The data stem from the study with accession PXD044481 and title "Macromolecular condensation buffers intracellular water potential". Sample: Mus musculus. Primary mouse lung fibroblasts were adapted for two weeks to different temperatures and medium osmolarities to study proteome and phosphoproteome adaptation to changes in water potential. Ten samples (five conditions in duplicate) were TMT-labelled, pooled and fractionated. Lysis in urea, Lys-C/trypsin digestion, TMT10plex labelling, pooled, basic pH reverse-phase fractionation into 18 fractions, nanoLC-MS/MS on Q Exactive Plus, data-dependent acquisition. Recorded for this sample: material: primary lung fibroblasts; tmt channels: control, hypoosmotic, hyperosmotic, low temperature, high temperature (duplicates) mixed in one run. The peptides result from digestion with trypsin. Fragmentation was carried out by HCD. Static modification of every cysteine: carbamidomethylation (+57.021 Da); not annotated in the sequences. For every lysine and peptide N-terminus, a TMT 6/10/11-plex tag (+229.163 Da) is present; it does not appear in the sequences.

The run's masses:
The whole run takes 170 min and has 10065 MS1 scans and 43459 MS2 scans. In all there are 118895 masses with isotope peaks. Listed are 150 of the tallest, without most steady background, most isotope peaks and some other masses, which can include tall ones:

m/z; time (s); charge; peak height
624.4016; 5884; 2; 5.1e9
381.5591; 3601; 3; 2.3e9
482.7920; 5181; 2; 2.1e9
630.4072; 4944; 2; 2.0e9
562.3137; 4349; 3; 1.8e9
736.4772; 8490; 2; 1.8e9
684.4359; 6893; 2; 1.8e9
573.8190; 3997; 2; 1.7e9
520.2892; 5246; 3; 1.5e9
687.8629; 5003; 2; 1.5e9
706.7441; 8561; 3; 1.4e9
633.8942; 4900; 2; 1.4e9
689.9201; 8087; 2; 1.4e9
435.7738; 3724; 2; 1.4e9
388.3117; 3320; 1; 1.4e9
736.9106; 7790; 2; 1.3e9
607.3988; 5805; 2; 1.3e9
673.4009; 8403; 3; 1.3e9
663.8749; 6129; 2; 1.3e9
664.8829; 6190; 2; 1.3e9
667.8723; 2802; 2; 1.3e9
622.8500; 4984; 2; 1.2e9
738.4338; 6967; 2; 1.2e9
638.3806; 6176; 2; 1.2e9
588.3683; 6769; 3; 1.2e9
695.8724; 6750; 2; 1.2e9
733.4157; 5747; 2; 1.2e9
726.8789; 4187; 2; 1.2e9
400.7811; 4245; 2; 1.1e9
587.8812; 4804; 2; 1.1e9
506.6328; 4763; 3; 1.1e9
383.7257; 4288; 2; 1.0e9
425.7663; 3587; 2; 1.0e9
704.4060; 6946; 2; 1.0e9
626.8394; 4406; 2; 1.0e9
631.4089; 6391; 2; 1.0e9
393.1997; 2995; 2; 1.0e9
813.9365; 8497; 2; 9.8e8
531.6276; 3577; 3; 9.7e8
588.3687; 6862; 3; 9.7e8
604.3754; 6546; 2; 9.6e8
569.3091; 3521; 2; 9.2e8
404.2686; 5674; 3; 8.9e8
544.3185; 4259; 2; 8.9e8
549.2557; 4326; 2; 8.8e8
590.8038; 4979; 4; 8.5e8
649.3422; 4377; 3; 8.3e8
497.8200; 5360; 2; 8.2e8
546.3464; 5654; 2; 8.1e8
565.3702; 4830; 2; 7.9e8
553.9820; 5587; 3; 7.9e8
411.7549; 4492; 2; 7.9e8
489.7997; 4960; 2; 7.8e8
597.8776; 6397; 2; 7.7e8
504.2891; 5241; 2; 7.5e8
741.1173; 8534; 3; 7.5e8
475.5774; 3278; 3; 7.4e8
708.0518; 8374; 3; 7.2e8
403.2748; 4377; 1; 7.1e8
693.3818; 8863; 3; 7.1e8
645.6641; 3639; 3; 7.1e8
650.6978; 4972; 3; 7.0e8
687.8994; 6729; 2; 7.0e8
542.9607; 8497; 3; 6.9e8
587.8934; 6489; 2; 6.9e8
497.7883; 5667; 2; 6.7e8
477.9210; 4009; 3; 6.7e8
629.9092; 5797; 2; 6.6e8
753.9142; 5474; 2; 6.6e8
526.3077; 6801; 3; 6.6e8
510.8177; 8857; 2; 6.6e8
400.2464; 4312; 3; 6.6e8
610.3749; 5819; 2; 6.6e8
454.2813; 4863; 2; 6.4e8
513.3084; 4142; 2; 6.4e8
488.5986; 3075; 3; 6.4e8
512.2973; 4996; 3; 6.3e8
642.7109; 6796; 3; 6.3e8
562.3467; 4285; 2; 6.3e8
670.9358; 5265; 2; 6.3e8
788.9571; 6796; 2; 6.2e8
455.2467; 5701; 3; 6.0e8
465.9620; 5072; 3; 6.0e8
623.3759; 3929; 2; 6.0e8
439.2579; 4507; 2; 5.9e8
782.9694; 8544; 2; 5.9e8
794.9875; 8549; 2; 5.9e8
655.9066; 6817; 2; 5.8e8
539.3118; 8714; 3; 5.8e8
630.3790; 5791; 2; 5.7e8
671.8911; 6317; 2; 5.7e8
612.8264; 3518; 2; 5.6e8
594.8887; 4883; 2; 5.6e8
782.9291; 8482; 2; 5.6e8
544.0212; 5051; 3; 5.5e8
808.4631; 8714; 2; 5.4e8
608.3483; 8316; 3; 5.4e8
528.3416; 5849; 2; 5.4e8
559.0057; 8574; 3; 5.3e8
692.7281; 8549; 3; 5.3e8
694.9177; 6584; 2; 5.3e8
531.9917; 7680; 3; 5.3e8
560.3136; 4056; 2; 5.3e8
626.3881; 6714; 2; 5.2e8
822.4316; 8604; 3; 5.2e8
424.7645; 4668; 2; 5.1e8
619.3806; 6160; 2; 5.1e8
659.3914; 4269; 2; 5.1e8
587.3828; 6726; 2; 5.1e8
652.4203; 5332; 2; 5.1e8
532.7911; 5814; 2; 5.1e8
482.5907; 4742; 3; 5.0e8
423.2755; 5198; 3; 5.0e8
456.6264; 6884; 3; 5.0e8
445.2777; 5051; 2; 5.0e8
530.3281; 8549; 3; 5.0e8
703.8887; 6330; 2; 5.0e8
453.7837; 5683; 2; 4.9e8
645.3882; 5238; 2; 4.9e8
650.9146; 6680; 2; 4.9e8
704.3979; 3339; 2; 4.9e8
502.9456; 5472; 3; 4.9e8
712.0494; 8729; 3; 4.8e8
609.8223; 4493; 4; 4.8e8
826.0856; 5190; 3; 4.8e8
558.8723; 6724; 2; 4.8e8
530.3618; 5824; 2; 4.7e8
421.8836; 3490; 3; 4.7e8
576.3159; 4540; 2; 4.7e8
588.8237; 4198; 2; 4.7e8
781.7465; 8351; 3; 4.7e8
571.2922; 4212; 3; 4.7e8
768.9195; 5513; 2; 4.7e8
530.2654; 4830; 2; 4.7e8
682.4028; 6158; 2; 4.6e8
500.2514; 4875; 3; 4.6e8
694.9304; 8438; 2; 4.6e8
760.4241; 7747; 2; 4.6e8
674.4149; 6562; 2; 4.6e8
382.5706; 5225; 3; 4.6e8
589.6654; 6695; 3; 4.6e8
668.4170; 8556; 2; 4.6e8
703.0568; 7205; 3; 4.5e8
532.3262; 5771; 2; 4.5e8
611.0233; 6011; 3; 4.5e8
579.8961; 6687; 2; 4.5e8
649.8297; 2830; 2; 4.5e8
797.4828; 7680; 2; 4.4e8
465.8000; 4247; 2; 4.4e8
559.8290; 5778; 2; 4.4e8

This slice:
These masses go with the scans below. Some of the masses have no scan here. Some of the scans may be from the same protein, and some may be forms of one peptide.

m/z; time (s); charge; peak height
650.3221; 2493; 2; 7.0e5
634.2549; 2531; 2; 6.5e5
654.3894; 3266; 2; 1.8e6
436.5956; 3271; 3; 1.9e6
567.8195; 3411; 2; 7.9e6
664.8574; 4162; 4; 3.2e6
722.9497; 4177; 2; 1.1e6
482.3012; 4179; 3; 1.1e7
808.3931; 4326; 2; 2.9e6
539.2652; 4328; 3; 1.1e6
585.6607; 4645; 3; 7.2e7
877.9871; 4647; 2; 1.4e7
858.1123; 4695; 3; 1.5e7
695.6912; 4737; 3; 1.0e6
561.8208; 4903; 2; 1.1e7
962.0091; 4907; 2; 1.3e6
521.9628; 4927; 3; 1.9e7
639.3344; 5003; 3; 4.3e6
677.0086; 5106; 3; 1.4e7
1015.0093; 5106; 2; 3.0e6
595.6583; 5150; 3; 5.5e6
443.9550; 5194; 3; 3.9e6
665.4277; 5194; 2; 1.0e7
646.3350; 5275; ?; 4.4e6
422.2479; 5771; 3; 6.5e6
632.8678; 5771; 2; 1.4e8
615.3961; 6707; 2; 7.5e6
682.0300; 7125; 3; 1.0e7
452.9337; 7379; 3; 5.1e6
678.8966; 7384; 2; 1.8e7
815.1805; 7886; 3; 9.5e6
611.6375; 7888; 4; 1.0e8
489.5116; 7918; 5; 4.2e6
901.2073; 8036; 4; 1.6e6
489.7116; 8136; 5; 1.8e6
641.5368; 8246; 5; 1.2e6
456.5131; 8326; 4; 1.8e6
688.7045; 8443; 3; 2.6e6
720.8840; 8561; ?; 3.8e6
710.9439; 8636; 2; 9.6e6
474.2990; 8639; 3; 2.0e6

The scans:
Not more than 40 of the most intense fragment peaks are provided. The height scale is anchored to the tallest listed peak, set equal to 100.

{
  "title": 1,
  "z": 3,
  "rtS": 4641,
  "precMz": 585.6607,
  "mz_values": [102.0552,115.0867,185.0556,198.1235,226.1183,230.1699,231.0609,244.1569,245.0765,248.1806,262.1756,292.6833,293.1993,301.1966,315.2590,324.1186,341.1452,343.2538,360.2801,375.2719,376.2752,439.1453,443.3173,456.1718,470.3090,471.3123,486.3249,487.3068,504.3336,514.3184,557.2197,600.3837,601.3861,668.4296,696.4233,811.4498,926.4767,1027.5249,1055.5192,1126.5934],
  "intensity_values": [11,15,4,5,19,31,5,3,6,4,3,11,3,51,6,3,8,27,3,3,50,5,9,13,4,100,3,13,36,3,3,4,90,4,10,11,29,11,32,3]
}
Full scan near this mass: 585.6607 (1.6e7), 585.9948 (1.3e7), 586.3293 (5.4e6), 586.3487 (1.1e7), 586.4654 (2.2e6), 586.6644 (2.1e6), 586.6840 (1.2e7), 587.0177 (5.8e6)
Top hit: LQPQDDEVPQK 99%
From: mRNA cap guanine-N(7) methyltransferase (Rnmt, Q9D0L8)
What each peak is: imm E = 102.06, QP-CO internal = 198.12, QP internal = 226.12, intact tag = 230.17, DD internal = 231.06, y2-NH3 2+ = 244.16, DE internal = 245.08, y3-NH3 2+ = 292.68, y3 2+ = 301.20, a1 = 315.26, PQD internal = 341.15, b1 = 343.25, y1 = 376.28, a2 = 443.32, PQDD internal = 456.17, b2 = 471.31, y2-H2O = 486.32, y2-NH3 = 487.31, y2 = 504.33, y3 = 601.39, a4 = 668.43, b4 = 696.42, b5 = 811.45, b6 = 926.48, a7 = 1027.52, b7 = 1055.52

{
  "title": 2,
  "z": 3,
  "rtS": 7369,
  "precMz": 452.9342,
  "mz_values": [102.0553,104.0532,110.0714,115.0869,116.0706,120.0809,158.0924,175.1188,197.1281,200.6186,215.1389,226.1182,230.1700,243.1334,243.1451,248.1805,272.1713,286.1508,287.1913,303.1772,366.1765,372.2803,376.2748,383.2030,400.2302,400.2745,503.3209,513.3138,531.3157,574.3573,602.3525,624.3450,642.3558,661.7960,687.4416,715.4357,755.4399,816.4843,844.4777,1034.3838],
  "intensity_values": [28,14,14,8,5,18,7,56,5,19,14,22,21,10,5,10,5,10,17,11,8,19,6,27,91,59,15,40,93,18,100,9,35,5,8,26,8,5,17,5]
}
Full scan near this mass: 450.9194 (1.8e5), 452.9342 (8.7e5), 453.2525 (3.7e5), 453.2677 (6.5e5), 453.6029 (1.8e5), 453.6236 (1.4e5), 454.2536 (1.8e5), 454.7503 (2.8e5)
Top hit: GLMALELPQR 99%
From: Nuclear pore complex protein Nup88 (Nup88, Q8CEC0)
What each peak is: imm E = 102.06, imm M = 104.05, y1-NH3 = 158.09, y1 = 175.12, y3 2+ = 200.62, LE-CO internal = 215.14, PQ internal = 226.12, intact tag = 230.17, LE internal = 243.13, y2-NH3 = 286.15, b1 = 287.19, y2 = 303.18, a2 = 372.28, y3-NH3 = 383.20, y3 = 400.23, b2 = 400.27, a3 = 503.32, y4 = 513.31, b3 = 531.32, a4 = 574.36, b4 = 602.35, y5-H2O = 624.35, y5 = 642.36, a5 = 687.44, b5 = 715.44, y6 = 755.44, a6 = 816.48, b6 = 844.48

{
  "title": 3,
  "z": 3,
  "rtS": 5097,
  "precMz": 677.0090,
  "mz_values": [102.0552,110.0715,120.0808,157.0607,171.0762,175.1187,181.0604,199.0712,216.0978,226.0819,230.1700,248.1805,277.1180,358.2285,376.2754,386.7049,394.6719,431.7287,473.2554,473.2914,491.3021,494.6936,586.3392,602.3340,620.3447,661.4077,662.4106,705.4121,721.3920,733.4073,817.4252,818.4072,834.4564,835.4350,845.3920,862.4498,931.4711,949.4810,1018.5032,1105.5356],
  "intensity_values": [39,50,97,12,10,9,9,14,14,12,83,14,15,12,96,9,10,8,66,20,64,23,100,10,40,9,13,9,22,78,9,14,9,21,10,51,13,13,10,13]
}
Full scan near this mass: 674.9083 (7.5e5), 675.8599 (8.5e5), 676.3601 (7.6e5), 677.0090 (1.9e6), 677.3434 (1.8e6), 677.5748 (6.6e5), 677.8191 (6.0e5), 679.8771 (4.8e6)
Top hit: QDLFESSSANTEDK 99%
From: Serine/threonine-protein phosphatase 6 regulatory subunit 3 (Ppp6r3, Q922D4)
What each peak is: imm E = 102.06, imm F = 120.08, NT internal = 216.10, intact tag = 230.17, FE internal = 277.12, b1 = 358.23, y1 = 376.28, b2 = 473.26, y2-H2O = 473.29, y2 = 491.30, b3 = 586.34, y3-H2O = 602.33, y3 = 620.34, a4 = 705.41, y4 = 721.39, b4 = 733.41, y5-H2O = 817.43, y5-NH3 = 818.41, a5 = 834.46, y5 = 835.44, b5 = 862.45, b6-H2O = 931.47, b6 = 949.48, b7-H2O = 1018.50, b8-H2O = 1105.54

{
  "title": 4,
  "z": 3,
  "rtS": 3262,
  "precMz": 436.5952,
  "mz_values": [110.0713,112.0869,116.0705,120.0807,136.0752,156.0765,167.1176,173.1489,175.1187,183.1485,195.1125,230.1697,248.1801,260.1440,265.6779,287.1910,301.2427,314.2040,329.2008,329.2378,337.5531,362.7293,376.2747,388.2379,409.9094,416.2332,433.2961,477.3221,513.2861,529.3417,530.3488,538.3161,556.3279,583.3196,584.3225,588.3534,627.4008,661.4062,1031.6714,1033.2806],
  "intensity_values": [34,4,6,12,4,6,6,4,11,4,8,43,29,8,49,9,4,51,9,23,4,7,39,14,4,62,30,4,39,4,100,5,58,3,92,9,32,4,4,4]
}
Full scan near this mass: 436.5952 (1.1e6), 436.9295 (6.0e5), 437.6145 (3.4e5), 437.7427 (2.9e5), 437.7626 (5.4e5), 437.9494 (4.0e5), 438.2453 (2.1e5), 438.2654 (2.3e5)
Top hit: GEPAPPPGK 99%
From: Zinc finger CCCH domain-containing protein 18 (Zc3h18, Q0P678)
What each peak is: PP-CO internal = 167.12, PP internal = 195.11, intact tag = 230.17, y3 2+ = 265.68, b1 = 287.19, y4 2+ = 314.20, y5 2+ = 362.73, y1 = 376.27, a2 = 388.24, b2 = 416.23, y2 = 433.30, b3 = 513.29, y3 = 530.35, a4 = 556.33, b4 = 584.32, y4 = 627.40

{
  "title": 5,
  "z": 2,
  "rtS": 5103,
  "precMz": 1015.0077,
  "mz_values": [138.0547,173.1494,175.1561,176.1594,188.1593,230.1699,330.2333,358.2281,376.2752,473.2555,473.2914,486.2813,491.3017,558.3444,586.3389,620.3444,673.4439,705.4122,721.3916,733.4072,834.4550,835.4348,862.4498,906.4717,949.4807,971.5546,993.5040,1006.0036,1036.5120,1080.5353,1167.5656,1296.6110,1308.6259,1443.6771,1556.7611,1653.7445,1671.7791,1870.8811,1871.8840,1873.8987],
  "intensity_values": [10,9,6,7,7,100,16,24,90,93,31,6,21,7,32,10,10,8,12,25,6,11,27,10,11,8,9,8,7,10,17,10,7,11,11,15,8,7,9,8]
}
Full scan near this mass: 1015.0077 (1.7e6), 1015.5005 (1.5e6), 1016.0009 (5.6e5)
The same neutral mass as scan 3, in a different charge state and at about the same time. Shared peaks include scan 3's b4, b5, b6, y1, y2, y3, y4 and y5.
Top hit: QDLFESSSANTEDK 99%
From: Serine/threonine-protein phosphatase 6 regulatory subunit 3 (Ppp6r3, Q922D4)
What each peak is: intact tag = 230.17, a1 = 330.23, b1 = 358.23, y1 = 376.28, b2 = 473.26, y2-H2O = 473.29, y2 = 491.30, a3 = 558.34, b3 = 586.34, y3 = 620.34, a4 = 705.41, y4 = 721.39, b4 = 733.41, a5 = 834.46, y5 = 835.43, b5 = 862.45, y6 = 906.47, b6 = 949.48, y7 = 993.50, prec-H2O 2+ = 1006.00, b7 = 1036.51, y8 = 1080.54, y9 = 1167.57, y10 = 1296.61, b10 = 1308.63, y11 = 1443.68, y12 = 1556.76, b13 = 1653.74, y13 = 1671.78

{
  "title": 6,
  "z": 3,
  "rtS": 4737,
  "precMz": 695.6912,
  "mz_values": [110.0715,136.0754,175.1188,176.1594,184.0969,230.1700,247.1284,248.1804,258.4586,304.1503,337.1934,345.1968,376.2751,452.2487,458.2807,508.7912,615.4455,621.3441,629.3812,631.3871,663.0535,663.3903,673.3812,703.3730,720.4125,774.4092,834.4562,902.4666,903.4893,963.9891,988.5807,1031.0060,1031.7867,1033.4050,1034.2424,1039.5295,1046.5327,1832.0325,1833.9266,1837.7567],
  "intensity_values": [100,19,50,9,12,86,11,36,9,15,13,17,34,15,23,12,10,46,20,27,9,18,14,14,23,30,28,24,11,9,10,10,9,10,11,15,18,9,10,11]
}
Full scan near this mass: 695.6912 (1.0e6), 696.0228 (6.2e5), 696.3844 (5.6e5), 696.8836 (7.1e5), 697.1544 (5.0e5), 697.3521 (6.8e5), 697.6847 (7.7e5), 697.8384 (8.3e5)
Top hit: DLYVNPN(deam)HQATLGQER 95%
From: Brefeldin A-inhibited guanine nucleotide-exchange protein 2 (Arfgef2, A2A5R2)
What each peak is: imm H = 110.07, imm Y = 136.08, y1 = 175.12, intact tag = 230.17, b1 = 345.20, b2 = 458.28, b3 = 621.34, y6 = 703.37, b4 = 720.41, y7 = 774.41, b5 = 834.46, y8 = 902.47, y9 = 1039.53, b7 = 1046.53

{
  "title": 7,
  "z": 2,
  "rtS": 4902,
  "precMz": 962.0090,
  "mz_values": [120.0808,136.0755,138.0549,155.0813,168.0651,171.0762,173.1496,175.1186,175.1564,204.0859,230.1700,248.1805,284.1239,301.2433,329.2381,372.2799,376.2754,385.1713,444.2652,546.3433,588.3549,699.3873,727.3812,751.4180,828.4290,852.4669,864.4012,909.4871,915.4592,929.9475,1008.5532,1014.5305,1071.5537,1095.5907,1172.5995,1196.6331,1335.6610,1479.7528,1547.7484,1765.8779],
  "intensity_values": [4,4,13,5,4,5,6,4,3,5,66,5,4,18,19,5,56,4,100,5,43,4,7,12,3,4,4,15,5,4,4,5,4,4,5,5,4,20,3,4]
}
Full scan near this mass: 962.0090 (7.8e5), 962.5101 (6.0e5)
Top hit: VDPGETSVGTYPDK 99%
From: Ankyrin repeat and LEM domain-containing protein 2 (Ankle2, Q6P1H6)
What each peak is: imm Y = 136.08, PG internal = 155.08, intact tag = 230.17, PGE internal = 284.12, a1 = 301.24, b1 = 329.24, y1 = 376.28, PGET internal = 385.17, b2 = 444.27, y3 = 588.35, a5 = 699.39, b5 = 727.38, y4 = 751.42, b6 = 828.43, y5 = 852.47, y6 = 909.49, b7 = 915.46, y7 = 1008.55, b8 = 1014.53, b9 = 1071.55, y8 = 1095.59, b10 = 1172.60, y9 = 1196.63, b11 = 1335.66, y12 = 1479.75, b13 = 1547.75

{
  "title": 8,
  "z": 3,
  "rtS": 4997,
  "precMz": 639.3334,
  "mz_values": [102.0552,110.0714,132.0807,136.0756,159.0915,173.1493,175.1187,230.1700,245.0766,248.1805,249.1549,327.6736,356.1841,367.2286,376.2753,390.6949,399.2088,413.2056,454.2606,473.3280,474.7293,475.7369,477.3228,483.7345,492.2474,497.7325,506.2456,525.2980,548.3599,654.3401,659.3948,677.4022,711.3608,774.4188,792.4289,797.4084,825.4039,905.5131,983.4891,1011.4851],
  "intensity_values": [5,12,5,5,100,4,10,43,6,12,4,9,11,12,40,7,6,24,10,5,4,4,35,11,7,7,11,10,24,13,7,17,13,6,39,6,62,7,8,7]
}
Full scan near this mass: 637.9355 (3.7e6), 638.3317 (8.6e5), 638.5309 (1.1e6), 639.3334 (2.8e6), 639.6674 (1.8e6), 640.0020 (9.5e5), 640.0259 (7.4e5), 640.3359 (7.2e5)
Top hit: HSAEGNWIDEATK 99%
From: Dynein axonemal light chain 1 (Dnal1, Q05A62)
What each peak is: imm E = 102.06, imm H = 110.07, imm W = 159.09, intact tag = 230.17, DE internal = 245.08, b4 2+ = 327.67, b5 2+ = 356.18, b1 = 367.23, y1 = 376.28, b6 2+ = 413.21, b2 = 454.26, y2 = 477.32, b7-NH3 2+ = 497.73, b7 2+ = 506.25, b3 = 525.30, y3 = 548.36, b4 = 654.34, y4-H2O = 659.39, y4 = 677.40, b5 = 711.36, y5-H2O = 774.42, y5 = 792.43, a6 = 797.41, b6 = 825.40, y6 = 905.51, a7 = 983.49, b7 = 1011.49

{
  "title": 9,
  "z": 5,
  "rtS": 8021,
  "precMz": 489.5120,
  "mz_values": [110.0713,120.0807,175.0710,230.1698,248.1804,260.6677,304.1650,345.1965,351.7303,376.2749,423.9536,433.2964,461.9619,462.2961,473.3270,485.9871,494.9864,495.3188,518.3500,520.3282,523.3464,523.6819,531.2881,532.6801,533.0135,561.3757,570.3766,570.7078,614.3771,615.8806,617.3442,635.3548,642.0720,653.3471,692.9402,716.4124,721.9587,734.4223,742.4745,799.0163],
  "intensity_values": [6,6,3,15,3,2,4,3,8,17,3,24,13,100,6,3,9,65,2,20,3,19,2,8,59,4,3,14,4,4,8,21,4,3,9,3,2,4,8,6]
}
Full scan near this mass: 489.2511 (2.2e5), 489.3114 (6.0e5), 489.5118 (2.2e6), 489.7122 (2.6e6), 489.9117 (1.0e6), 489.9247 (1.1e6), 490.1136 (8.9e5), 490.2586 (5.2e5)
Top hit: DKPLKDVIIVDSGK 99%
From: Peptidyl-prolyl cis-trans isomerase B (Ppib, P24369)
What each peak is: intact tag = 230.17, y3 2+ = 260.67, b1 = 345.20, b2 2+ = 351.73, y1 = 376.27, b5 3+ = 423.95, y2 = 433.30, b6 3+ = 462.30, b7 3+ = 495.32, y3 = 520.33, b8 3+ = 533.01, b9 3+ = 570.71, y4-H2O = 617.34, y4 = 635.35, b11 3+ = 642.07, b6 2+ = 692.94, y5-H2O = 716.41, y5 = 734.42, b7 2+ = 742.47, b8 2+ = 799.02

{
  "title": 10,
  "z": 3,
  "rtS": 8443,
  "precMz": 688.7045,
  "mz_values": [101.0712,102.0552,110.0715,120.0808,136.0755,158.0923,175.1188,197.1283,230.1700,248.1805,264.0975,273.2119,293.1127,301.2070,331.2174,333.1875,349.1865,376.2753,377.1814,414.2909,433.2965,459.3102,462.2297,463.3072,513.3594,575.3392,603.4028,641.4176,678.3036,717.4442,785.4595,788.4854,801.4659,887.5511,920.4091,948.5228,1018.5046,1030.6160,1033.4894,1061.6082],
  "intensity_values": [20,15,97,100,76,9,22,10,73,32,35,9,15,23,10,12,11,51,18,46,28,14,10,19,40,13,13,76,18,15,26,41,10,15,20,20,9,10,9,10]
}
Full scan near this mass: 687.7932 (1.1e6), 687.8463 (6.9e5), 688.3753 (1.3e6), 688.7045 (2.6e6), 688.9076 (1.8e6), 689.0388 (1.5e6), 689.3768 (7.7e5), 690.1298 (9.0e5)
Top hit: AIVQFLEINQSEEASR via the M+1 peak 99%
From: WD repeat and FYVE domain-containing protein 3 (Wdfy3, Q6VNB8)
What each peak is: imm Q = 101.07, imm E = 102.06, imm F = 120.08, y1-NH3 = 158.09, y1 = 175.12, intact tag = 230.17, a1 = 273.21, b1 = 301.21, y3 = 333.19, b2 = 414.29, y4 = 462.23, b3 = 513.36, b4 = 641.42, y6 = 678.30, b5 = 788.49, y8 = 920.41, b7 = 1030.62, y9 = 1033.49

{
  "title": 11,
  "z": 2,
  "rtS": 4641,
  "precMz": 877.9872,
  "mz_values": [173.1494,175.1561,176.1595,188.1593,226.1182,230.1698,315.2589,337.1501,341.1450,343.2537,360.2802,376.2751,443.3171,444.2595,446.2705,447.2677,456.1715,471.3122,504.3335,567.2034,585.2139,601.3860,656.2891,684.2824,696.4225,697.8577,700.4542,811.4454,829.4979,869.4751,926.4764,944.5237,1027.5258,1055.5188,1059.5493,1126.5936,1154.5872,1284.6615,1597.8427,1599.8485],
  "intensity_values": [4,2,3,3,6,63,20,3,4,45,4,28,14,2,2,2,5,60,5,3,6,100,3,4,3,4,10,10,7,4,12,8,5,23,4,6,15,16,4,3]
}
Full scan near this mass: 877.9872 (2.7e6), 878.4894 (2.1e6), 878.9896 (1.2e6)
The same neutral mass as scan 1, at another charge and at about the same time. The peaks in common include that scan's b2, b4, b5, b6, b7, y1, y2 and y3.
Top hit: LQPQDDEVPQK 99%
From: mRNA cap guanine-N(7) methyltransferase (Rnmt, Q9D0L8)
What each peak is: QP internal = 226.12, intact tag = 230.17, a1 = 315.26, PQD internal = 341.15, b1 = 343.25, y1 = 376.28, a2 = 443.32, PQDD internal = 456.17, b2 = 471.31, y2 = 504.33, PQDDE internal = 585.21, y3 = 601.39, PQDDEV internal = 684.28, b4 = 696.42, y10-H2O 2+ = 697.86, y4 = 700.45, b5 = 811.45, y5 = 829.50, prec-NH3 2+ = 869.48, b6 = 926.48, y6 = 944.52, a7 = 1027.53, b7 = 1055.52, y7 = 1059.55, a8 = 1126.59, b8 = 1154.59, y9 = 1284.66

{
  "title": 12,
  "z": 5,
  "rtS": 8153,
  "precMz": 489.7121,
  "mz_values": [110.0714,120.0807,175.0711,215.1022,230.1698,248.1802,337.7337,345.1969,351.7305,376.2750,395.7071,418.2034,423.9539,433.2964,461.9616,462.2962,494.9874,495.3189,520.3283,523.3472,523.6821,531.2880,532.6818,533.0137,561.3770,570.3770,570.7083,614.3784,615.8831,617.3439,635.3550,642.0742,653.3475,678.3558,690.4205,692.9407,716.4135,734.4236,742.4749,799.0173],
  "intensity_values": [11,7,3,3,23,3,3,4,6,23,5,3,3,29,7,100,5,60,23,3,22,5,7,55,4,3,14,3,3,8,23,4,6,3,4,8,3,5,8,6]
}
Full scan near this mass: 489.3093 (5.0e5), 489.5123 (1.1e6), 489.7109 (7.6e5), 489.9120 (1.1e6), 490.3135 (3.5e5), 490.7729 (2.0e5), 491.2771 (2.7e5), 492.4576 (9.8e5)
Top hit: DKPLKDVIIVDSGK via the M+1 peak 99%
From: Peptidyl-prolyl cis-trans isomerase B (Ppib, P24369)
What each peak is: DV internal = 215.10, intact tag = 230.17, b1 = 345.20, b2 2+ = 351.73, y1 = 376.28, b5 3+ = 423.95, y2 = 433.30, b6 3+ = 462.30, b7 3+ = 495.32, y3 = 520.33, b8 3+ = 533.01, b9 3+ = 570.71, y4-H2O = 617.34, y4 = 635.36, b11 3+ = 642.07, b6 2+ = 692.94, y5-H2O = 716.41, y5 = 734.42, b7 2+ = 742.47, b8 2+ = 799.02

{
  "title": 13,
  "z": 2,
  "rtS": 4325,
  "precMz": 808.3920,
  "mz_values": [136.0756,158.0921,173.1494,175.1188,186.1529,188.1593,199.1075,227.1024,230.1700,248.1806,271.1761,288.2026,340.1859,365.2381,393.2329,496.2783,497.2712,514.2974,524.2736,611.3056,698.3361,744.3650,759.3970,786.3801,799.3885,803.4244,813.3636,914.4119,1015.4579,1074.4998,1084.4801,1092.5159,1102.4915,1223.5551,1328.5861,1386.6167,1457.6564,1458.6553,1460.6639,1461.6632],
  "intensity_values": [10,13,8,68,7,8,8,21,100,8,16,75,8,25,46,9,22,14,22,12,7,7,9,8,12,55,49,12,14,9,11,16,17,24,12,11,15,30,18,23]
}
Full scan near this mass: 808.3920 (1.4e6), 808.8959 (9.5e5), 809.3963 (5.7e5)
Top hit: YMSSDTTSPELR 99%
From: Paired amphipathic helix protein Sin3a (Sin3a, Q60520)
What each peak is: imm Y = 136.08, y1-NH3 = 158.09, y1 = 175.12, PE-CO internal = 199.11, PE internal = 227.10, intact tag = 230.17, y2-NH3 = 271.18, y2 = 288.20, PEL internal = 340.19, a1 = 365.24, b1 = 393.23, a2 = 496.28, y4-NH3 = 497.27, y4 = 514.30, b2 = 524.27, b3 = 611.31, b4 = 698.34, prec-H2O 2+ = 799.39, y7 = 803.42, b5 = 813.36, b6 = 914.41, b7 = 1015.46, y10-H2O = 1074.50, b8-H2O = 1084.48, y10 = 1092.52, b8 = 1102.49, y11 = 1223.56, b10 = 1328.59

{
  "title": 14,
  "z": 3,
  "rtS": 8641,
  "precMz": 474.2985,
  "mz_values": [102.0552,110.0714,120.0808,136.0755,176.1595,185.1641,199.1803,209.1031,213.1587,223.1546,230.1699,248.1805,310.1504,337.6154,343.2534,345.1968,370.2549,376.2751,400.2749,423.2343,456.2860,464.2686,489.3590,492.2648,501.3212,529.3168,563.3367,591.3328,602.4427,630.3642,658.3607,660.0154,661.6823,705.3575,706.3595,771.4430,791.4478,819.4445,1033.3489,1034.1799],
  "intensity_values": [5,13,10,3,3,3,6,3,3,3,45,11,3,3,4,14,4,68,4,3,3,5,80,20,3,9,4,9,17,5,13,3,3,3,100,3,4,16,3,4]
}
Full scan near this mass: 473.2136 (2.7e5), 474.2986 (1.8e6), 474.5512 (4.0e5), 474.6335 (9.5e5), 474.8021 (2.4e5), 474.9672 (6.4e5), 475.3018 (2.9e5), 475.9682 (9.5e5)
Top hit: DFVDLIIK 99%
From: Serine/threonine-protein phosphatase 6 regulatory subunit 3 (Ppp6r3, Q922D4)
What each peak is: imm F = 120.08, intact tag = 230.17, b1 = 345.20, y1 = 376.28, a2 = 464.27, y2 = 489.36, b2 = 492.26, a3 = 563.34, b3 = 591.33, y3 = 602.44, b4 = 706.36, a5 = 791.45, b5 = 819.44

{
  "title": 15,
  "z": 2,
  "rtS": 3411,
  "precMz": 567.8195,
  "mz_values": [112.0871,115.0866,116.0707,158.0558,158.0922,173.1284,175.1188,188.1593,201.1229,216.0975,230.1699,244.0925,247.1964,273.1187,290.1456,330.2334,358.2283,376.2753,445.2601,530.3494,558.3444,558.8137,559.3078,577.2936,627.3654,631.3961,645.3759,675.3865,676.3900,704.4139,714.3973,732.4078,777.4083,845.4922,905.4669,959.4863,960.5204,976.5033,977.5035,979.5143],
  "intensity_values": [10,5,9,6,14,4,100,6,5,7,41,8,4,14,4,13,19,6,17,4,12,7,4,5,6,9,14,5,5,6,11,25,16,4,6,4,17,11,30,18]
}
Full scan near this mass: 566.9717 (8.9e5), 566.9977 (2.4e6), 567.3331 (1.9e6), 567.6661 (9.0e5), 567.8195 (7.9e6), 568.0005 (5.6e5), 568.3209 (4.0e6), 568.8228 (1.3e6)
Top hit: QSLSSIDR 99%
From: Brefeldin A-inhibited guanine nucleotide-exchange protein 2 (Arfgef2, A2A5R2)
What each peak is: imm R-NH3 = 112.09, y1-NH3 = 158.09, SL-CO internal = 173.13, y1 = 175.12, SL internal = 201.12, intact tag = 230.17, y2-NH3 = 273.12, y2 = 290.15, a1 = 330.23, b1 = 358.23, b2 = 445.26, a3 = 530.35, b3 = 558.34, prec-H2O 2+ = 558.81, prec-NH3 2+ = 559.31, y5 = 577.29, b4-H2O = 627.37, b4 = 645.38, a5 = 704.41, b5-H2O = 714.40, b5 = 732.41, y7 = 777.41, b6 = 845.49, b7 = 960.52

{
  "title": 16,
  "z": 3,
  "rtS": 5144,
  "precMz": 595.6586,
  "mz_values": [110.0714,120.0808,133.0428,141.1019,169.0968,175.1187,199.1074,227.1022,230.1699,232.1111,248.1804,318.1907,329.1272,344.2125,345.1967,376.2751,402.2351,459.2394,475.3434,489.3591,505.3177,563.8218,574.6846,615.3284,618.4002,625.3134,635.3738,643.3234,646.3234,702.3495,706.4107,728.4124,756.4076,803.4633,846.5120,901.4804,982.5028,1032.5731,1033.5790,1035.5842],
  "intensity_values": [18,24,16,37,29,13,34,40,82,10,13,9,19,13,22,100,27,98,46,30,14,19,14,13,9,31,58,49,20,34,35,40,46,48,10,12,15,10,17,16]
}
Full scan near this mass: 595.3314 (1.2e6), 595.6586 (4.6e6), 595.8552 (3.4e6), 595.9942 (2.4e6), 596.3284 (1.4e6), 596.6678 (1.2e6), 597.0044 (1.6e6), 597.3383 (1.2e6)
Top hit: NDPSLPEPACVK 99%
From: Asparagine--tRNA ligase, cytoplasmic (Nars1, Q8BP47)
What each peak is: imm C(cam) = 133.04, PA-CO internal = 141.10, PA internal = 169.10, PE-CO internal = 199.11, PE internal = 227.10, intact tag = 230.17, y3 2+ = 318.19, PAC internal = 329.13, b1 = 344.21, y4-NH3 2+ = 345.20, y1 = 376.28, y5 2+ = 402.24, b2 = 459.24, y2 = 475.34, a4 = 615.33, b4-H2O = 625.31, y3 = 635.37, b4 = 643.32, y4 = 706.41, a5 = 728.41, b5 = 756.41, y5 = 803.46, b7 = 982.50

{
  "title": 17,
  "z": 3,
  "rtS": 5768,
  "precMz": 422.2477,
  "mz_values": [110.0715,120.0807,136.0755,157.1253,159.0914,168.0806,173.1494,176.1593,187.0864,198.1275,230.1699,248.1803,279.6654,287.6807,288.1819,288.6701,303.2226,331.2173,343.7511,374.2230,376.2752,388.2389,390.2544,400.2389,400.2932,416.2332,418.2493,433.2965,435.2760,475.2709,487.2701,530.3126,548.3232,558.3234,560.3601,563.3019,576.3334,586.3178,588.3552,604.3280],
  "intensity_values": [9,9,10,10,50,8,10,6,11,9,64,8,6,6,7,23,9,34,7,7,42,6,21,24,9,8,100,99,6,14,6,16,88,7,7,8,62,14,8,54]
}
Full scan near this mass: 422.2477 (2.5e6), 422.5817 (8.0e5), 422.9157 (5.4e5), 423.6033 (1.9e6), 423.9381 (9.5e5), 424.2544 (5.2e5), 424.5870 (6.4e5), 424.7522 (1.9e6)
Top hit: TSWLDGK 98%
From: Peptidyl-prolyl cis-trans isomerase B (Ppib, P24369)
What each peak is: imm W = 159.09, intact tag = 230.17, a1 = 303.22, b1 = 331.22, y1 = 376.28, a2 = 390.25, b2-H2O = 400.24, b2 = 418.25, y2 = 433.30, y3-H2O = 530.31, y3 = 548.32, a3 = 576.33, b3-H2O = 586.32, b3 = 604.33

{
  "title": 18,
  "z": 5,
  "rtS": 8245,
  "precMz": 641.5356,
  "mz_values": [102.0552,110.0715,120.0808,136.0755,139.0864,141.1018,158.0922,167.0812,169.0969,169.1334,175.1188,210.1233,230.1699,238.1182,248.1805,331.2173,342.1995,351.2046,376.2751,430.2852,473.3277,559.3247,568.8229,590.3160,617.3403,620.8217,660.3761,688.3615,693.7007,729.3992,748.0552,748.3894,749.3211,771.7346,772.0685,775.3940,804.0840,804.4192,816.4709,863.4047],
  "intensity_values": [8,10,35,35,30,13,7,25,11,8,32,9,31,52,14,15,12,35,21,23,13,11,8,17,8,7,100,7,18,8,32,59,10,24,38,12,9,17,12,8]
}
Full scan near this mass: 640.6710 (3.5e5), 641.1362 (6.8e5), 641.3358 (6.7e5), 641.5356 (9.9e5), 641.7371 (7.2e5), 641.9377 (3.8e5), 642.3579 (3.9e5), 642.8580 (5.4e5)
Top hit: TVEM(ox)SPAYTEEELKRFEEELAAR via the M+1 peak 80%; or none of these 20%
From: Nucleobindin-1 (Nucb1, Q02819), if the peptide is right
What each peak is: imm E = 102.06, imm F = 120.08, imm Y = 136.08, y1-NH3 = 158.09, y1 = 175.12, intact tag = 230.17, b1 = 331.22, b2 = 430.29, b3 = 559.32, y6 = 688.36, y15 3+ = 693.70, b5-CH4SO = 729.40, y16 3+ = 748.06, y16 3+ 13C = 748.39, y17 3+ = 771.73, y17 3+ 13C = 772.07, y18 3+ = 804.08, y18 3+ 13C = 804.42

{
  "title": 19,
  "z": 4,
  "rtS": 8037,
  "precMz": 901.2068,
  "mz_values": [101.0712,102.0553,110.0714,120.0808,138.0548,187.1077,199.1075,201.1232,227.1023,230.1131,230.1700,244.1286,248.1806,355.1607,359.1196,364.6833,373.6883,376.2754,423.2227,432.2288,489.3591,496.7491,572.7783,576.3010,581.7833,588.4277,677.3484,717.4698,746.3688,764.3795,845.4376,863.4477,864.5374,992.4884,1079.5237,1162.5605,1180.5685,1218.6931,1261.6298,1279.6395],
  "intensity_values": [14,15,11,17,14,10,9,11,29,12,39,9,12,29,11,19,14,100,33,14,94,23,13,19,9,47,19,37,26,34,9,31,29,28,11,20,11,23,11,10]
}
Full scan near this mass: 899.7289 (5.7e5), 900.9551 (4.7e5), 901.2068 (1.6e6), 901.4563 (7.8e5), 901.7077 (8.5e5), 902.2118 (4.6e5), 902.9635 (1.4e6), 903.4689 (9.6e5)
Top hit: CSVTSVESTVSSGTQTAIQDDPEQFEVIK via the M+1 peak 75%; or CSVTSVESTVSSGTQTAIQ(deam)DDPEQFEVIK 20%
Deamidation and a 13C precursor both add about 1 Da.
From: Brefeldin A-inhibited guanine nucleotide-exchange protein 2 (Arfgef2, A2A5R2)
What each peak is for the leading candidate: imm Q = 101.07, imm E = 102.06, imm F = 120.08, SV internal = 187.11, PE-CO internal = 199.11, VT internal = 201.12, PE internal = 227.10, TQ internal = 230.11, intact tag = 230.17, PEQ internal = 355.16, QDD internal = 359.12, y1 = 376.28, y2 = 489.36, b3 = 576.30, y3 = 588.43, b4 = 677.35, y4 = 717.47, b5-H2O = 746.37, b5 = 764.38, b6 = 863.45, y5 = 864.54, b7 = 992.49, b8 = 1079.52, b9-H2O = 1162.56, b9 = 1180.57, y8 = 1218.69, b10 = 1279.64

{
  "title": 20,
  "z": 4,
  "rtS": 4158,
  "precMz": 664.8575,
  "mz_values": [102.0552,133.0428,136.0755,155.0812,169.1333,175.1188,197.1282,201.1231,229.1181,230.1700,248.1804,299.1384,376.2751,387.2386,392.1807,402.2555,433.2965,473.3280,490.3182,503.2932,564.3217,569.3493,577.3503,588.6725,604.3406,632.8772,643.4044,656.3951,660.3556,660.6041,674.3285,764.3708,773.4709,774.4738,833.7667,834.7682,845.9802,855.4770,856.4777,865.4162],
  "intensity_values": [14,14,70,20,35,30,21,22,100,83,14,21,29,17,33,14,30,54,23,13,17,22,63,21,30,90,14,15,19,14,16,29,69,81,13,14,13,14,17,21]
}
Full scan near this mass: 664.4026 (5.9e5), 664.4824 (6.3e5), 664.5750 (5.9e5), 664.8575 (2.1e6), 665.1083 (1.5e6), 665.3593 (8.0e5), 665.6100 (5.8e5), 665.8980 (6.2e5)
Top hit: QRPWKPGPGGGGGTTCTNTLR 90%
From: E3 ubiquitin-protein ligase SH3RF1 (Sh3rf1, Q69ZI1)
What each peak is: imm C(cam) = 133.04, y1 = 175.12, intact tag = 230.17, y4 = 503.29, b13 3+ = 564.32, b5-NH3 2+ = 569.35, y5 = 604.34, prec-H2O 4+ = 660.36, prec-NH3 4+ = 660.60, y6 = 764.37, b13 2+ = 845.98, y7 = 865.42

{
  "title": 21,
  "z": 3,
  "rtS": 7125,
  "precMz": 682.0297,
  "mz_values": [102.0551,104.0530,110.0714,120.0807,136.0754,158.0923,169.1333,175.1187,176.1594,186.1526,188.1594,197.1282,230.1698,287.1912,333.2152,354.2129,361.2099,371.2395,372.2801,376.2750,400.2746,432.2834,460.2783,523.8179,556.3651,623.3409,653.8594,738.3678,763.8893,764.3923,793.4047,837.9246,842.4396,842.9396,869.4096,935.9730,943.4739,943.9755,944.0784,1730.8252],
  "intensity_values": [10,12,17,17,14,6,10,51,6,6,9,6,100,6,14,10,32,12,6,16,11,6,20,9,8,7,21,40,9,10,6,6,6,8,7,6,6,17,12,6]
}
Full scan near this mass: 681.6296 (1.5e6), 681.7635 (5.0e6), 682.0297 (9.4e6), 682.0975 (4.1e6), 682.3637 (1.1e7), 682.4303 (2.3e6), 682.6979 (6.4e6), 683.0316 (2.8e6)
Top hit: MVYDMENGKFPVR 99%
From: Nicastrin (Ncstn, P57716)
What each peak is: imm E = 102.06, imm M = 104.05, imm F = 120.08, imm Y = 136.08, y1-NH3 = 158.09, PV-CO internal = 169.13, y1 = 175.12, PV internal = 197.13, intact tag = 230.17, a1 = 333.22, y3-NH3 = 354.21, b1 = 361.21, y3 = 371.24, a2 = 432.28, b2 = 460.28, y7 2+ = 523.82, b3 = 623.34, y9 2+ = 653.86, b4 = 738.37, b9 2+ = 763.89, b9 2+ 13C = 764.39, y12 2+ = 842.44, y12 2+ 13C = 842.94, b5 = 869.41

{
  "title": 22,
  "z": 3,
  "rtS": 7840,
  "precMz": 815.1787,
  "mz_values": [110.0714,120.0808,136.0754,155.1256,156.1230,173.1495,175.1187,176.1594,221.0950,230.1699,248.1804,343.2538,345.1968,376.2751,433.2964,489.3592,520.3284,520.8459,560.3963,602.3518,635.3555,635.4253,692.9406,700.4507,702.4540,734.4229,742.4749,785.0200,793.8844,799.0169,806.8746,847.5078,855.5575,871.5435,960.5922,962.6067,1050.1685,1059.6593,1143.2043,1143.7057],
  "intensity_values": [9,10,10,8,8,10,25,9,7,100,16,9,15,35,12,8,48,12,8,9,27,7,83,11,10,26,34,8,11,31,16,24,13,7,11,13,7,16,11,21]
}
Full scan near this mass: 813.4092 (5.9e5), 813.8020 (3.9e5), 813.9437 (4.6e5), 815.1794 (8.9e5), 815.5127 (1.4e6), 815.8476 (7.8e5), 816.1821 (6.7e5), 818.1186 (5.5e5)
The same neutral mass as scan 9, at another charge, but 3 min earlier. The peaks in common include scan 9's b6 2+, b7 2+, b8 2+, y1, y2, y3, y4 and y5.
Top hit: DKPLKDVIIVDSGK 99%
From: Peptidyl-prolyl cis-trans isomerase B (Ppib, P24369)
What each peak is: intact tag = 230.17, b1 = 345.20, y1 = 376.28, y2 = 433.30, y3 = 520.33, y4 = 635.36, b5 2+ = 635.43, b6 2+ = 692.94, y13 3+ = 700.45, b2 = 702.45, y5 = 734.42, b7 2+ = 742.47, b8 2+ = 799.02, y6 = 847.51, b9 2+ = 855.56, y12 2+ = 871.54, y7 = 960.59, b11 2+ = 962.61, y13 2+ = 1050.17, y8 = 1059.66

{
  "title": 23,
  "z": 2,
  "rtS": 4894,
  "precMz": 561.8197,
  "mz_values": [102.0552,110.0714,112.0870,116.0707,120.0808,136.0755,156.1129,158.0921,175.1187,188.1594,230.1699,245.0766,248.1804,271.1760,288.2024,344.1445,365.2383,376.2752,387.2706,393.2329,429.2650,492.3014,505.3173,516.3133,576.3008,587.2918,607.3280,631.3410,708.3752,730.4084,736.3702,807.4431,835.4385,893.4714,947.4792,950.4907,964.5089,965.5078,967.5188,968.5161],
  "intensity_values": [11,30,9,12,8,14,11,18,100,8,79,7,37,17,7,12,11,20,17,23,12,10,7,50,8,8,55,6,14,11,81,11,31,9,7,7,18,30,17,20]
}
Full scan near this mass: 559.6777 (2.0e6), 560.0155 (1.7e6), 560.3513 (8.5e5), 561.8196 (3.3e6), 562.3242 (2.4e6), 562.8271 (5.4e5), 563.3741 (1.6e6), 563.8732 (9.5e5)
Top hit: YVDEVIR 99%
From: Choline-phosphate cytidylyltransferase B (Pcyt1b, Q811Q9)
What each peak is: imm E = 102.06, imm R-NH3 = 112.09, imm Y = 136.08, y1-NH3 = 158.09, y1 = 175.12, intact tag = 230.17, DE internal = 245.08, y2-NH3 = 271.18, y2 = 288.20, VDE internal = 344.14, a1 = 365.24, y3 = 387.27, b1 = 393.23, b2 = 492.30, y4 = 516.31, b3 = 607.33, y5 = 631.34, a4 = 708.38, y6 = 730.41, b4 = 736.37, a5 = 807.44, b5 = 835.44

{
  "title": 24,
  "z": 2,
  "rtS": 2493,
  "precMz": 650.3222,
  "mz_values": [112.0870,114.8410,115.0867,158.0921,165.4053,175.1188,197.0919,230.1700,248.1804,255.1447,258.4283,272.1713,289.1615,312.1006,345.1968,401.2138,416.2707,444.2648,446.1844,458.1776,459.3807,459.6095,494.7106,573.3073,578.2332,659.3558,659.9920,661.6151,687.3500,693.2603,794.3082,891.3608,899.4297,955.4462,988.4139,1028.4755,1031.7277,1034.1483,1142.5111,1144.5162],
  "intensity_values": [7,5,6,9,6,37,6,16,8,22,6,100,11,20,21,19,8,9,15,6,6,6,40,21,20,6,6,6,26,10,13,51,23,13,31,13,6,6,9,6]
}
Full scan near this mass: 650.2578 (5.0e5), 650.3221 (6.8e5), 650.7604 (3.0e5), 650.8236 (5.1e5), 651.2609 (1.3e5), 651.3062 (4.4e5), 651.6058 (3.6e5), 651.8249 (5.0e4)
Top hit: DVENPDEPR 99%
From: Rab3 GTPase-activating protein non-catalytic subunit (Rab3gap2, Q8BMG7)
What each peak is: imm R-NH3 = 112.09, y1-NH3 = 158.09, y1 = 175.12, intact tag = 230.17, y2-NH3 = 255.14, y2 = 272.17, b1 = 345.20, y3 = 401.21, a2 = 416.27, b2 = 444.26, b3 = 573.31, a4 = 659.36, b4 = 687.35, b6 = 899.43, y8 = 955.45, b7 = 1028.48

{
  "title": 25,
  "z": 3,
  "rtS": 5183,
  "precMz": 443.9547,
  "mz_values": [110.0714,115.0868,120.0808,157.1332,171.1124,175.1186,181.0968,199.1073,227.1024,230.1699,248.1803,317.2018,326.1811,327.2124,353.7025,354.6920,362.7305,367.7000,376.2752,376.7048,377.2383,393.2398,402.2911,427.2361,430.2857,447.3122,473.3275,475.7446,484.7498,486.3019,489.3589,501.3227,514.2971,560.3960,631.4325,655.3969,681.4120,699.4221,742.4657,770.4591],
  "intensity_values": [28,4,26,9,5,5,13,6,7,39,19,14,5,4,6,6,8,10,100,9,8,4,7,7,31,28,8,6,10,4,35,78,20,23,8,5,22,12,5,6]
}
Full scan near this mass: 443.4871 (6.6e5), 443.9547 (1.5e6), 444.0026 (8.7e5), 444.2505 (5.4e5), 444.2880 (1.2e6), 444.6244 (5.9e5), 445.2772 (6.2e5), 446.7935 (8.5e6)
Top hit: SLAPTAAIK 99%
From: Inter-alpha-trypsin inhibitor heavy chain H2 (Itih2, Q61703)
What each peak is: PT-CO internal = 171.11, PT-H2O internal = 181.10, PT internal = 199.11, intact tag = 230.17, b1 = 317.20, y1 = 376.28, a2 = 402.29, b2 = 430.29, a3 = 473.33, y2 = 489.36, b3 = 501.32, y3 = 560.40, y4 = 631.43, b5-H2O = 681.41, b5 = 699.42, a6 = 742.47, b6 = 770.46

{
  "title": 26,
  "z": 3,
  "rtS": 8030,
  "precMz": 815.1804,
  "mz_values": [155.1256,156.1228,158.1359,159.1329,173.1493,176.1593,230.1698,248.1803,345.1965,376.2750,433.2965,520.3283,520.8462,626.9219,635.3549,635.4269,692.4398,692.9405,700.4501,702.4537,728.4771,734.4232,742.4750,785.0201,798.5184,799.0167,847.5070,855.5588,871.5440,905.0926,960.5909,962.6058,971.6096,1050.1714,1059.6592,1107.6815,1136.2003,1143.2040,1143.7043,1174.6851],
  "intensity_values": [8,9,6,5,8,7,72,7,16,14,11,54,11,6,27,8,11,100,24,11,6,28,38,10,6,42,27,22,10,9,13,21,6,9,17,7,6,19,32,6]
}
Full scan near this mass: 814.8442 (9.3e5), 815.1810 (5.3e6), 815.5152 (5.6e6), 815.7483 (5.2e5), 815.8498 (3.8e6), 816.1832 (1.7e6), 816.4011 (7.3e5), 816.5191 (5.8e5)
The same neutral mass as scan 9, in a different charge state and at about the same time. Shared peaks include scan 9's b6 2+, b7 2+, b8 2+, y1, y2, y3, y4 and y5.
Top hit: DKPLKDVIIVDSGK 99%
From: Peptidyl-prolyl cis-trans isomerase B (Ppib, P24369)
What each peak is: intact tag = 230.17, b1 = 345.20, y1 = 376.28, y2 = 433.30, y3 = 520.33, y4 = 635.35, b5 2+ = 635.43, b6 2+ = 692.94, y13 3+ = 700.45, b2 = 702.45, y5 = 734.42, b7 2+ = 742.48, b8 2+ = 799.02, y6 = 847.51, b9 2+ = 855.56, y12 2+ = 871.54, b10 2+ = 905.09, y7 = 960.59, b11 2+ = 962.61, y13 2+ = 1050.17, y8 = 1059.66, y9 = 1174.69

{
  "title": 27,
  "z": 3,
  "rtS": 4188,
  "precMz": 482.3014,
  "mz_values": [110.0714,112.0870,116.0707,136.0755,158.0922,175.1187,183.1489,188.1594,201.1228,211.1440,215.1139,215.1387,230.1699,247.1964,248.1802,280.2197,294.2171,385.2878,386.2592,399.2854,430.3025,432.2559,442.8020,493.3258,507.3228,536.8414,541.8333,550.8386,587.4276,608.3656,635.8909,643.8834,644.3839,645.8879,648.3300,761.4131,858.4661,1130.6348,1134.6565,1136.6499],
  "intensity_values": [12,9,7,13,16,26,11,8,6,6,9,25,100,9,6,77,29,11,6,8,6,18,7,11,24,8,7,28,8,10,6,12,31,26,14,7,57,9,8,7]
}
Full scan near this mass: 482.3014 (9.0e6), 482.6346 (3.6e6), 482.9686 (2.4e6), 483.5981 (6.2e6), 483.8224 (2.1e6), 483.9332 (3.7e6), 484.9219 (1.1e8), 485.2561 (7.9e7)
Top hit: KPLSESLGR 99%
From: Exosome complex component RRP4 (Exosc2, Q8VBV3)
What each peak is: imm R-NH3 = 112.09, y1-NH3 = 158.09, y1 = 175.12, y2-NH3 = 215.11, intact tag = 230.17, b1 2+ = 294.22, b3 2+ = 399.29, y4 = 432.26, b4 2+ = 442.80, b5 2+ = 507.32, b6-H2O 2+ = 541.83, b6 2+ = 550.84, b1 = 587.43, b8 2+ = 635.89, y6 = 648.33, y7 = 761.41, y8 = 858.47

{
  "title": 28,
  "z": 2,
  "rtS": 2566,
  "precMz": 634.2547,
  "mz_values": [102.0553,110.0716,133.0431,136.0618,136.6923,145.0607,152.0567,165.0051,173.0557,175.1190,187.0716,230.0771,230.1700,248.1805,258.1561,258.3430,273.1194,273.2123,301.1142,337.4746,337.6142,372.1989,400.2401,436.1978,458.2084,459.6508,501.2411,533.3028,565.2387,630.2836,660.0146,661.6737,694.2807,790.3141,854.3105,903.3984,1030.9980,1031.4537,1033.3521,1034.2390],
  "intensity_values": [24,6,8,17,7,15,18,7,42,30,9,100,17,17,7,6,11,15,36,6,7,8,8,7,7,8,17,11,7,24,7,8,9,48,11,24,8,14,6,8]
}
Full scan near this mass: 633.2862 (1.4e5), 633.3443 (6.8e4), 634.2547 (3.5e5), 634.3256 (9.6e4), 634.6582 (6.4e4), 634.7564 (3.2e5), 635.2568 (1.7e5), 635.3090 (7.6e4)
Top hit: unidentified

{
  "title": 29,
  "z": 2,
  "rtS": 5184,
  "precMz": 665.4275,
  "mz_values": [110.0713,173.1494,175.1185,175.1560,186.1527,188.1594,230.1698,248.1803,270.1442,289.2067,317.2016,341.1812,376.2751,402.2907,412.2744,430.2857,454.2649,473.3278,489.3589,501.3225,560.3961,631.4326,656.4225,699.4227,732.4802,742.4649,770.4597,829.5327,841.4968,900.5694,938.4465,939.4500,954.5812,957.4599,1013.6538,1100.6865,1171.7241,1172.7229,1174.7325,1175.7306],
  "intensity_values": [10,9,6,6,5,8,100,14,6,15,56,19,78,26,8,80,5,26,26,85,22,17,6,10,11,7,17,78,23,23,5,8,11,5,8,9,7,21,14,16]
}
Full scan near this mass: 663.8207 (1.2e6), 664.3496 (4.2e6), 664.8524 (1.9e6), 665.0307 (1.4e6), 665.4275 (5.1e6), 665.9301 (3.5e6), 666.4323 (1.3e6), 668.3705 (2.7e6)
Same neutral mass as scan 25, in a different charge state and at about the same time. The peaks in common include scan 25's b2, b3, b5, b6, y1, y2, y3 and y4.
Top hit: SLAPTAAIK 99%
From: Inter-alpha-trypsin inhibitor heavy chain H2 (Itih2, Q61703)
What each peak is: intact tag = 230.17, APT internal = 270.14, a1 = 289.21, b1 = 317.20, APTA internal = 341.18, y1 = 376.28, a2 = 402.29, b2-H2O = 412.27, b2 = 430.29, PTAAI internal = 454.26, a3 = 473.33, y2 = 489.36, b3 = 501.32, y3 = 560.40, y4 = 631.43, prec-H2O 2+ = 656.42, b5 = 699.42, y5 = 732.48, a6 = 742.46, b6 = 770.46, y6 = 829.53, b7 = 841.50, y7 = 900.57, b8 = 954.58, y8 = 1013.65

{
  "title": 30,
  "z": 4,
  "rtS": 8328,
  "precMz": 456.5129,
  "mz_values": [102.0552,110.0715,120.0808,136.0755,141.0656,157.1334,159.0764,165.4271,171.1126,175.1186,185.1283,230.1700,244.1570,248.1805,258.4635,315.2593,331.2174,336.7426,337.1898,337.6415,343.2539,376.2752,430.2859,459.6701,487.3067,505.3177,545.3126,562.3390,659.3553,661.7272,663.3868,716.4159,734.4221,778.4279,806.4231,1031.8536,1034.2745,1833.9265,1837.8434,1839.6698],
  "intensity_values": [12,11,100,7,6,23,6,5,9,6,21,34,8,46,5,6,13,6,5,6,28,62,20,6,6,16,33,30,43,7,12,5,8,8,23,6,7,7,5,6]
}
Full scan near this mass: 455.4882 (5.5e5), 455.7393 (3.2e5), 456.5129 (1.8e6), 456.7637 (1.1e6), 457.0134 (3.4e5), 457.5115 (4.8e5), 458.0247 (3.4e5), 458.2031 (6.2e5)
Top hit: TVDNFVALATGEK 99%
From: Peptidyl-prolyl cis-trans isomerase B (Ppib, P24369)
What each peak is: imm E = 102.06, imm F = 120.08, TG-H2O internal = 141.07, AL-CO internal = 157.13, TG internal = 159.08, VA internal = 171.11, AL internal = 185.13, intact tag = 230.17, y2-H2O 2+ = 244.16, b1 = 331.22, y1 = 376.28, b2 = 430.29, y2-H2O = 487.31, y2 = 505.32, b3 = 545.31, y3 = 562.34, b4 = 659.36, y4 = 663.39, y5-H2O = 716.42, y5 = 734.42, a5 = 778.43, b5 = 806.42

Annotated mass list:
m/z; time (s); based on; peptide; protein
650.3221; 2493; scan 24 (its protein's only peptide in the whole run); DVENPDEPR; Rab3gap2 (rests on one peptide)
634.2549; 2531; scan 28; unassigned; -
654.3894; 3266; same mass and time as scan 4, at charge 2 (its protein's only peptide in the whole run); GEPAPPPGK; Zc3h18 (rests on one peptide)
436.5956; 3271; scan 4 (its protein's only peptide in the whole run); GEPAPPPGK; Zc3h18 (rests on one peptide)
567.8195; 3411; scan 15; QSLSSIDR; Arfgef2
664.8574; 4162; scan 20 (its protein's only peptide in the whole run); QRPWKPGPGGGGGTTCTNTLR; Sh3rf1 (rests on one peptide)
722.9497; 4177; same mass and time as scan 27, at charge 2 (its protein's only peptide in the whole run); KPLSESLGR; Exosc2 (rests on one peptide)
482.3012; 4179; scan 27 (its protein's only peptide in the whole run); KPLSESLGR; Exosc2 (rests on one peptide)
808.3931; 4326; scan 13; YMSSDTTSPELR; Sin3a
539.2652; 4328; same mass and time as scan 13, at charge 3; YMSSDTTSPELR; Sin3a
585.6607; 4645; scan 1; LQPQDDEVPQK; Rnmt
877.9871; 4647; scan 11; LQPQDDEVPQK; Rnmt
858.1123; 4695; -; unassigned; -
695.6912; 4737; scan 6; DLYVNPN(deam)HQATLGQER; Arfgef2
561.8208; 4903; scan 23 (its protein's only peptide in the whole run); YVDEVIR; Pcyt1b (rests on one peptide)
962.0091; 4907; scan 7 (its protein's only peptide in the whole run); VDPGETSVGTYPDK; Ankle2 (rests on one peptide)
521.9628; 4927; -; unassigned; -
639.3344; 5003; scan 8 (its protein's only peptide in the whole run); HSAEGNWIDEATK; Dnal1 (rests on one peptide)
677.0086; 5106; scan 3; QDLFESSSANTEDK; Ppp6r3
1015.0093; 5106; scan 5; QDLFESSSANTEDK; Ppp6r3
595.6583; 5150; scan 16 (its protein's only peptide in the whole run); NDPSLPEPACVK; Nars1 (rests on one peptide)
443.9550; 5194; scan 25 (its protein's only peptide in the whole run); SLAPTAAIK; Itih2 (rests on one peptide)
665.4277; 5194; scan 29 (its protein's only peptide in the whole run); SLAPTAAIK; Itih2 (rests on one peptide)
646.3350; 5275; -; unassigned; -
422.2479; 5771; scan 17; TSWLDGK; Ppib
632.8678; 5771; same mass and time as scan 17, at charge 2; TSWLDGK; Ppib
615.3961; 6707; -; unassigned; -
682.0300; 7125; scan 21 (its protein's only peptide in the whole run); MVYDMENGKFPVR; Ncstn (rests on one peptide)
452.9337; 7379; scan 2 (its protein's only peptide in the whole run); GLMALELPQR; Nup88 (rests on one peptide)
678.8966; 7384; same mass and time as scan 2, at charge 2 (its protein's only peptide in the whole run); GLMALELPQR; Nup88 (rests on one peptide)
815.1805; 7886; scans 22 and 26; DKPLKDVIIVDSGK; Ppib
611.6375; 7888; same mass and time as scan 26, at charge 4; DKPLKDVIIVDSGK; Ppib
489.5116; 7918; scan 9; DKPLKDVIIVDSGK; Ppib
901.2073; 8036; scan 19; CSVTSVESTVSSGTQTAIQDDPEQFEVIK via the M+1 peak (uncertain); Arfgef2
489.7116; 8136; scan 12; DKPLKDVIIVDSGK via the M+1 peak; Ppib
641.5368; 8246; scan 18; TVEM(ox)SPAYTEEELKRFEEELAAR via the M+1 peak (uncertain); Nucb1, if the peptide is right
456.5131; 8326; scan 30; TVDNFVALATGEK; Ppib
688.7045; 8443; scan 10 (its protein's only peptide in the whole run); AIVQFLEINQSEEASR via the M+1 peak; Wdfy3 (rests on one peptide)
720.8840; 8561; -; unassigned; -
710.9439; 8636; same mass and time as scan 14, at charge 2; DFVDLIIK; Ppp6r3
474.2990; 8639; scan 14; DFVDLIIK; Ppp6r3

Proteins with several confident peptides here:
- Scans 3, 5 and 14: 2 peptides of Serine/threonine-protein phosphatase 6 regulatory subunit 3 (Ppp6r3, Q922D4). These scans cover residues 148-155 and 630-643 of its 844 residues.
- Scans 6, 15 and 19: 3 peptides of Brefeldin A-inhibited guanine nucleotide-exchange protein 2 (Arfgef2, A2A5R2). These scans cover residues 587-602, 620-648 and 1517-1524 of its 1792 residues.
- Scans 9, 12, 17, 22, 26 and 30: 3 peptides of Peptidyl-prolyl cis-trans isomerase B (Ppib, P24369). These scans cover residues 72-84, 159-165 and 191-204 of its 216 residues.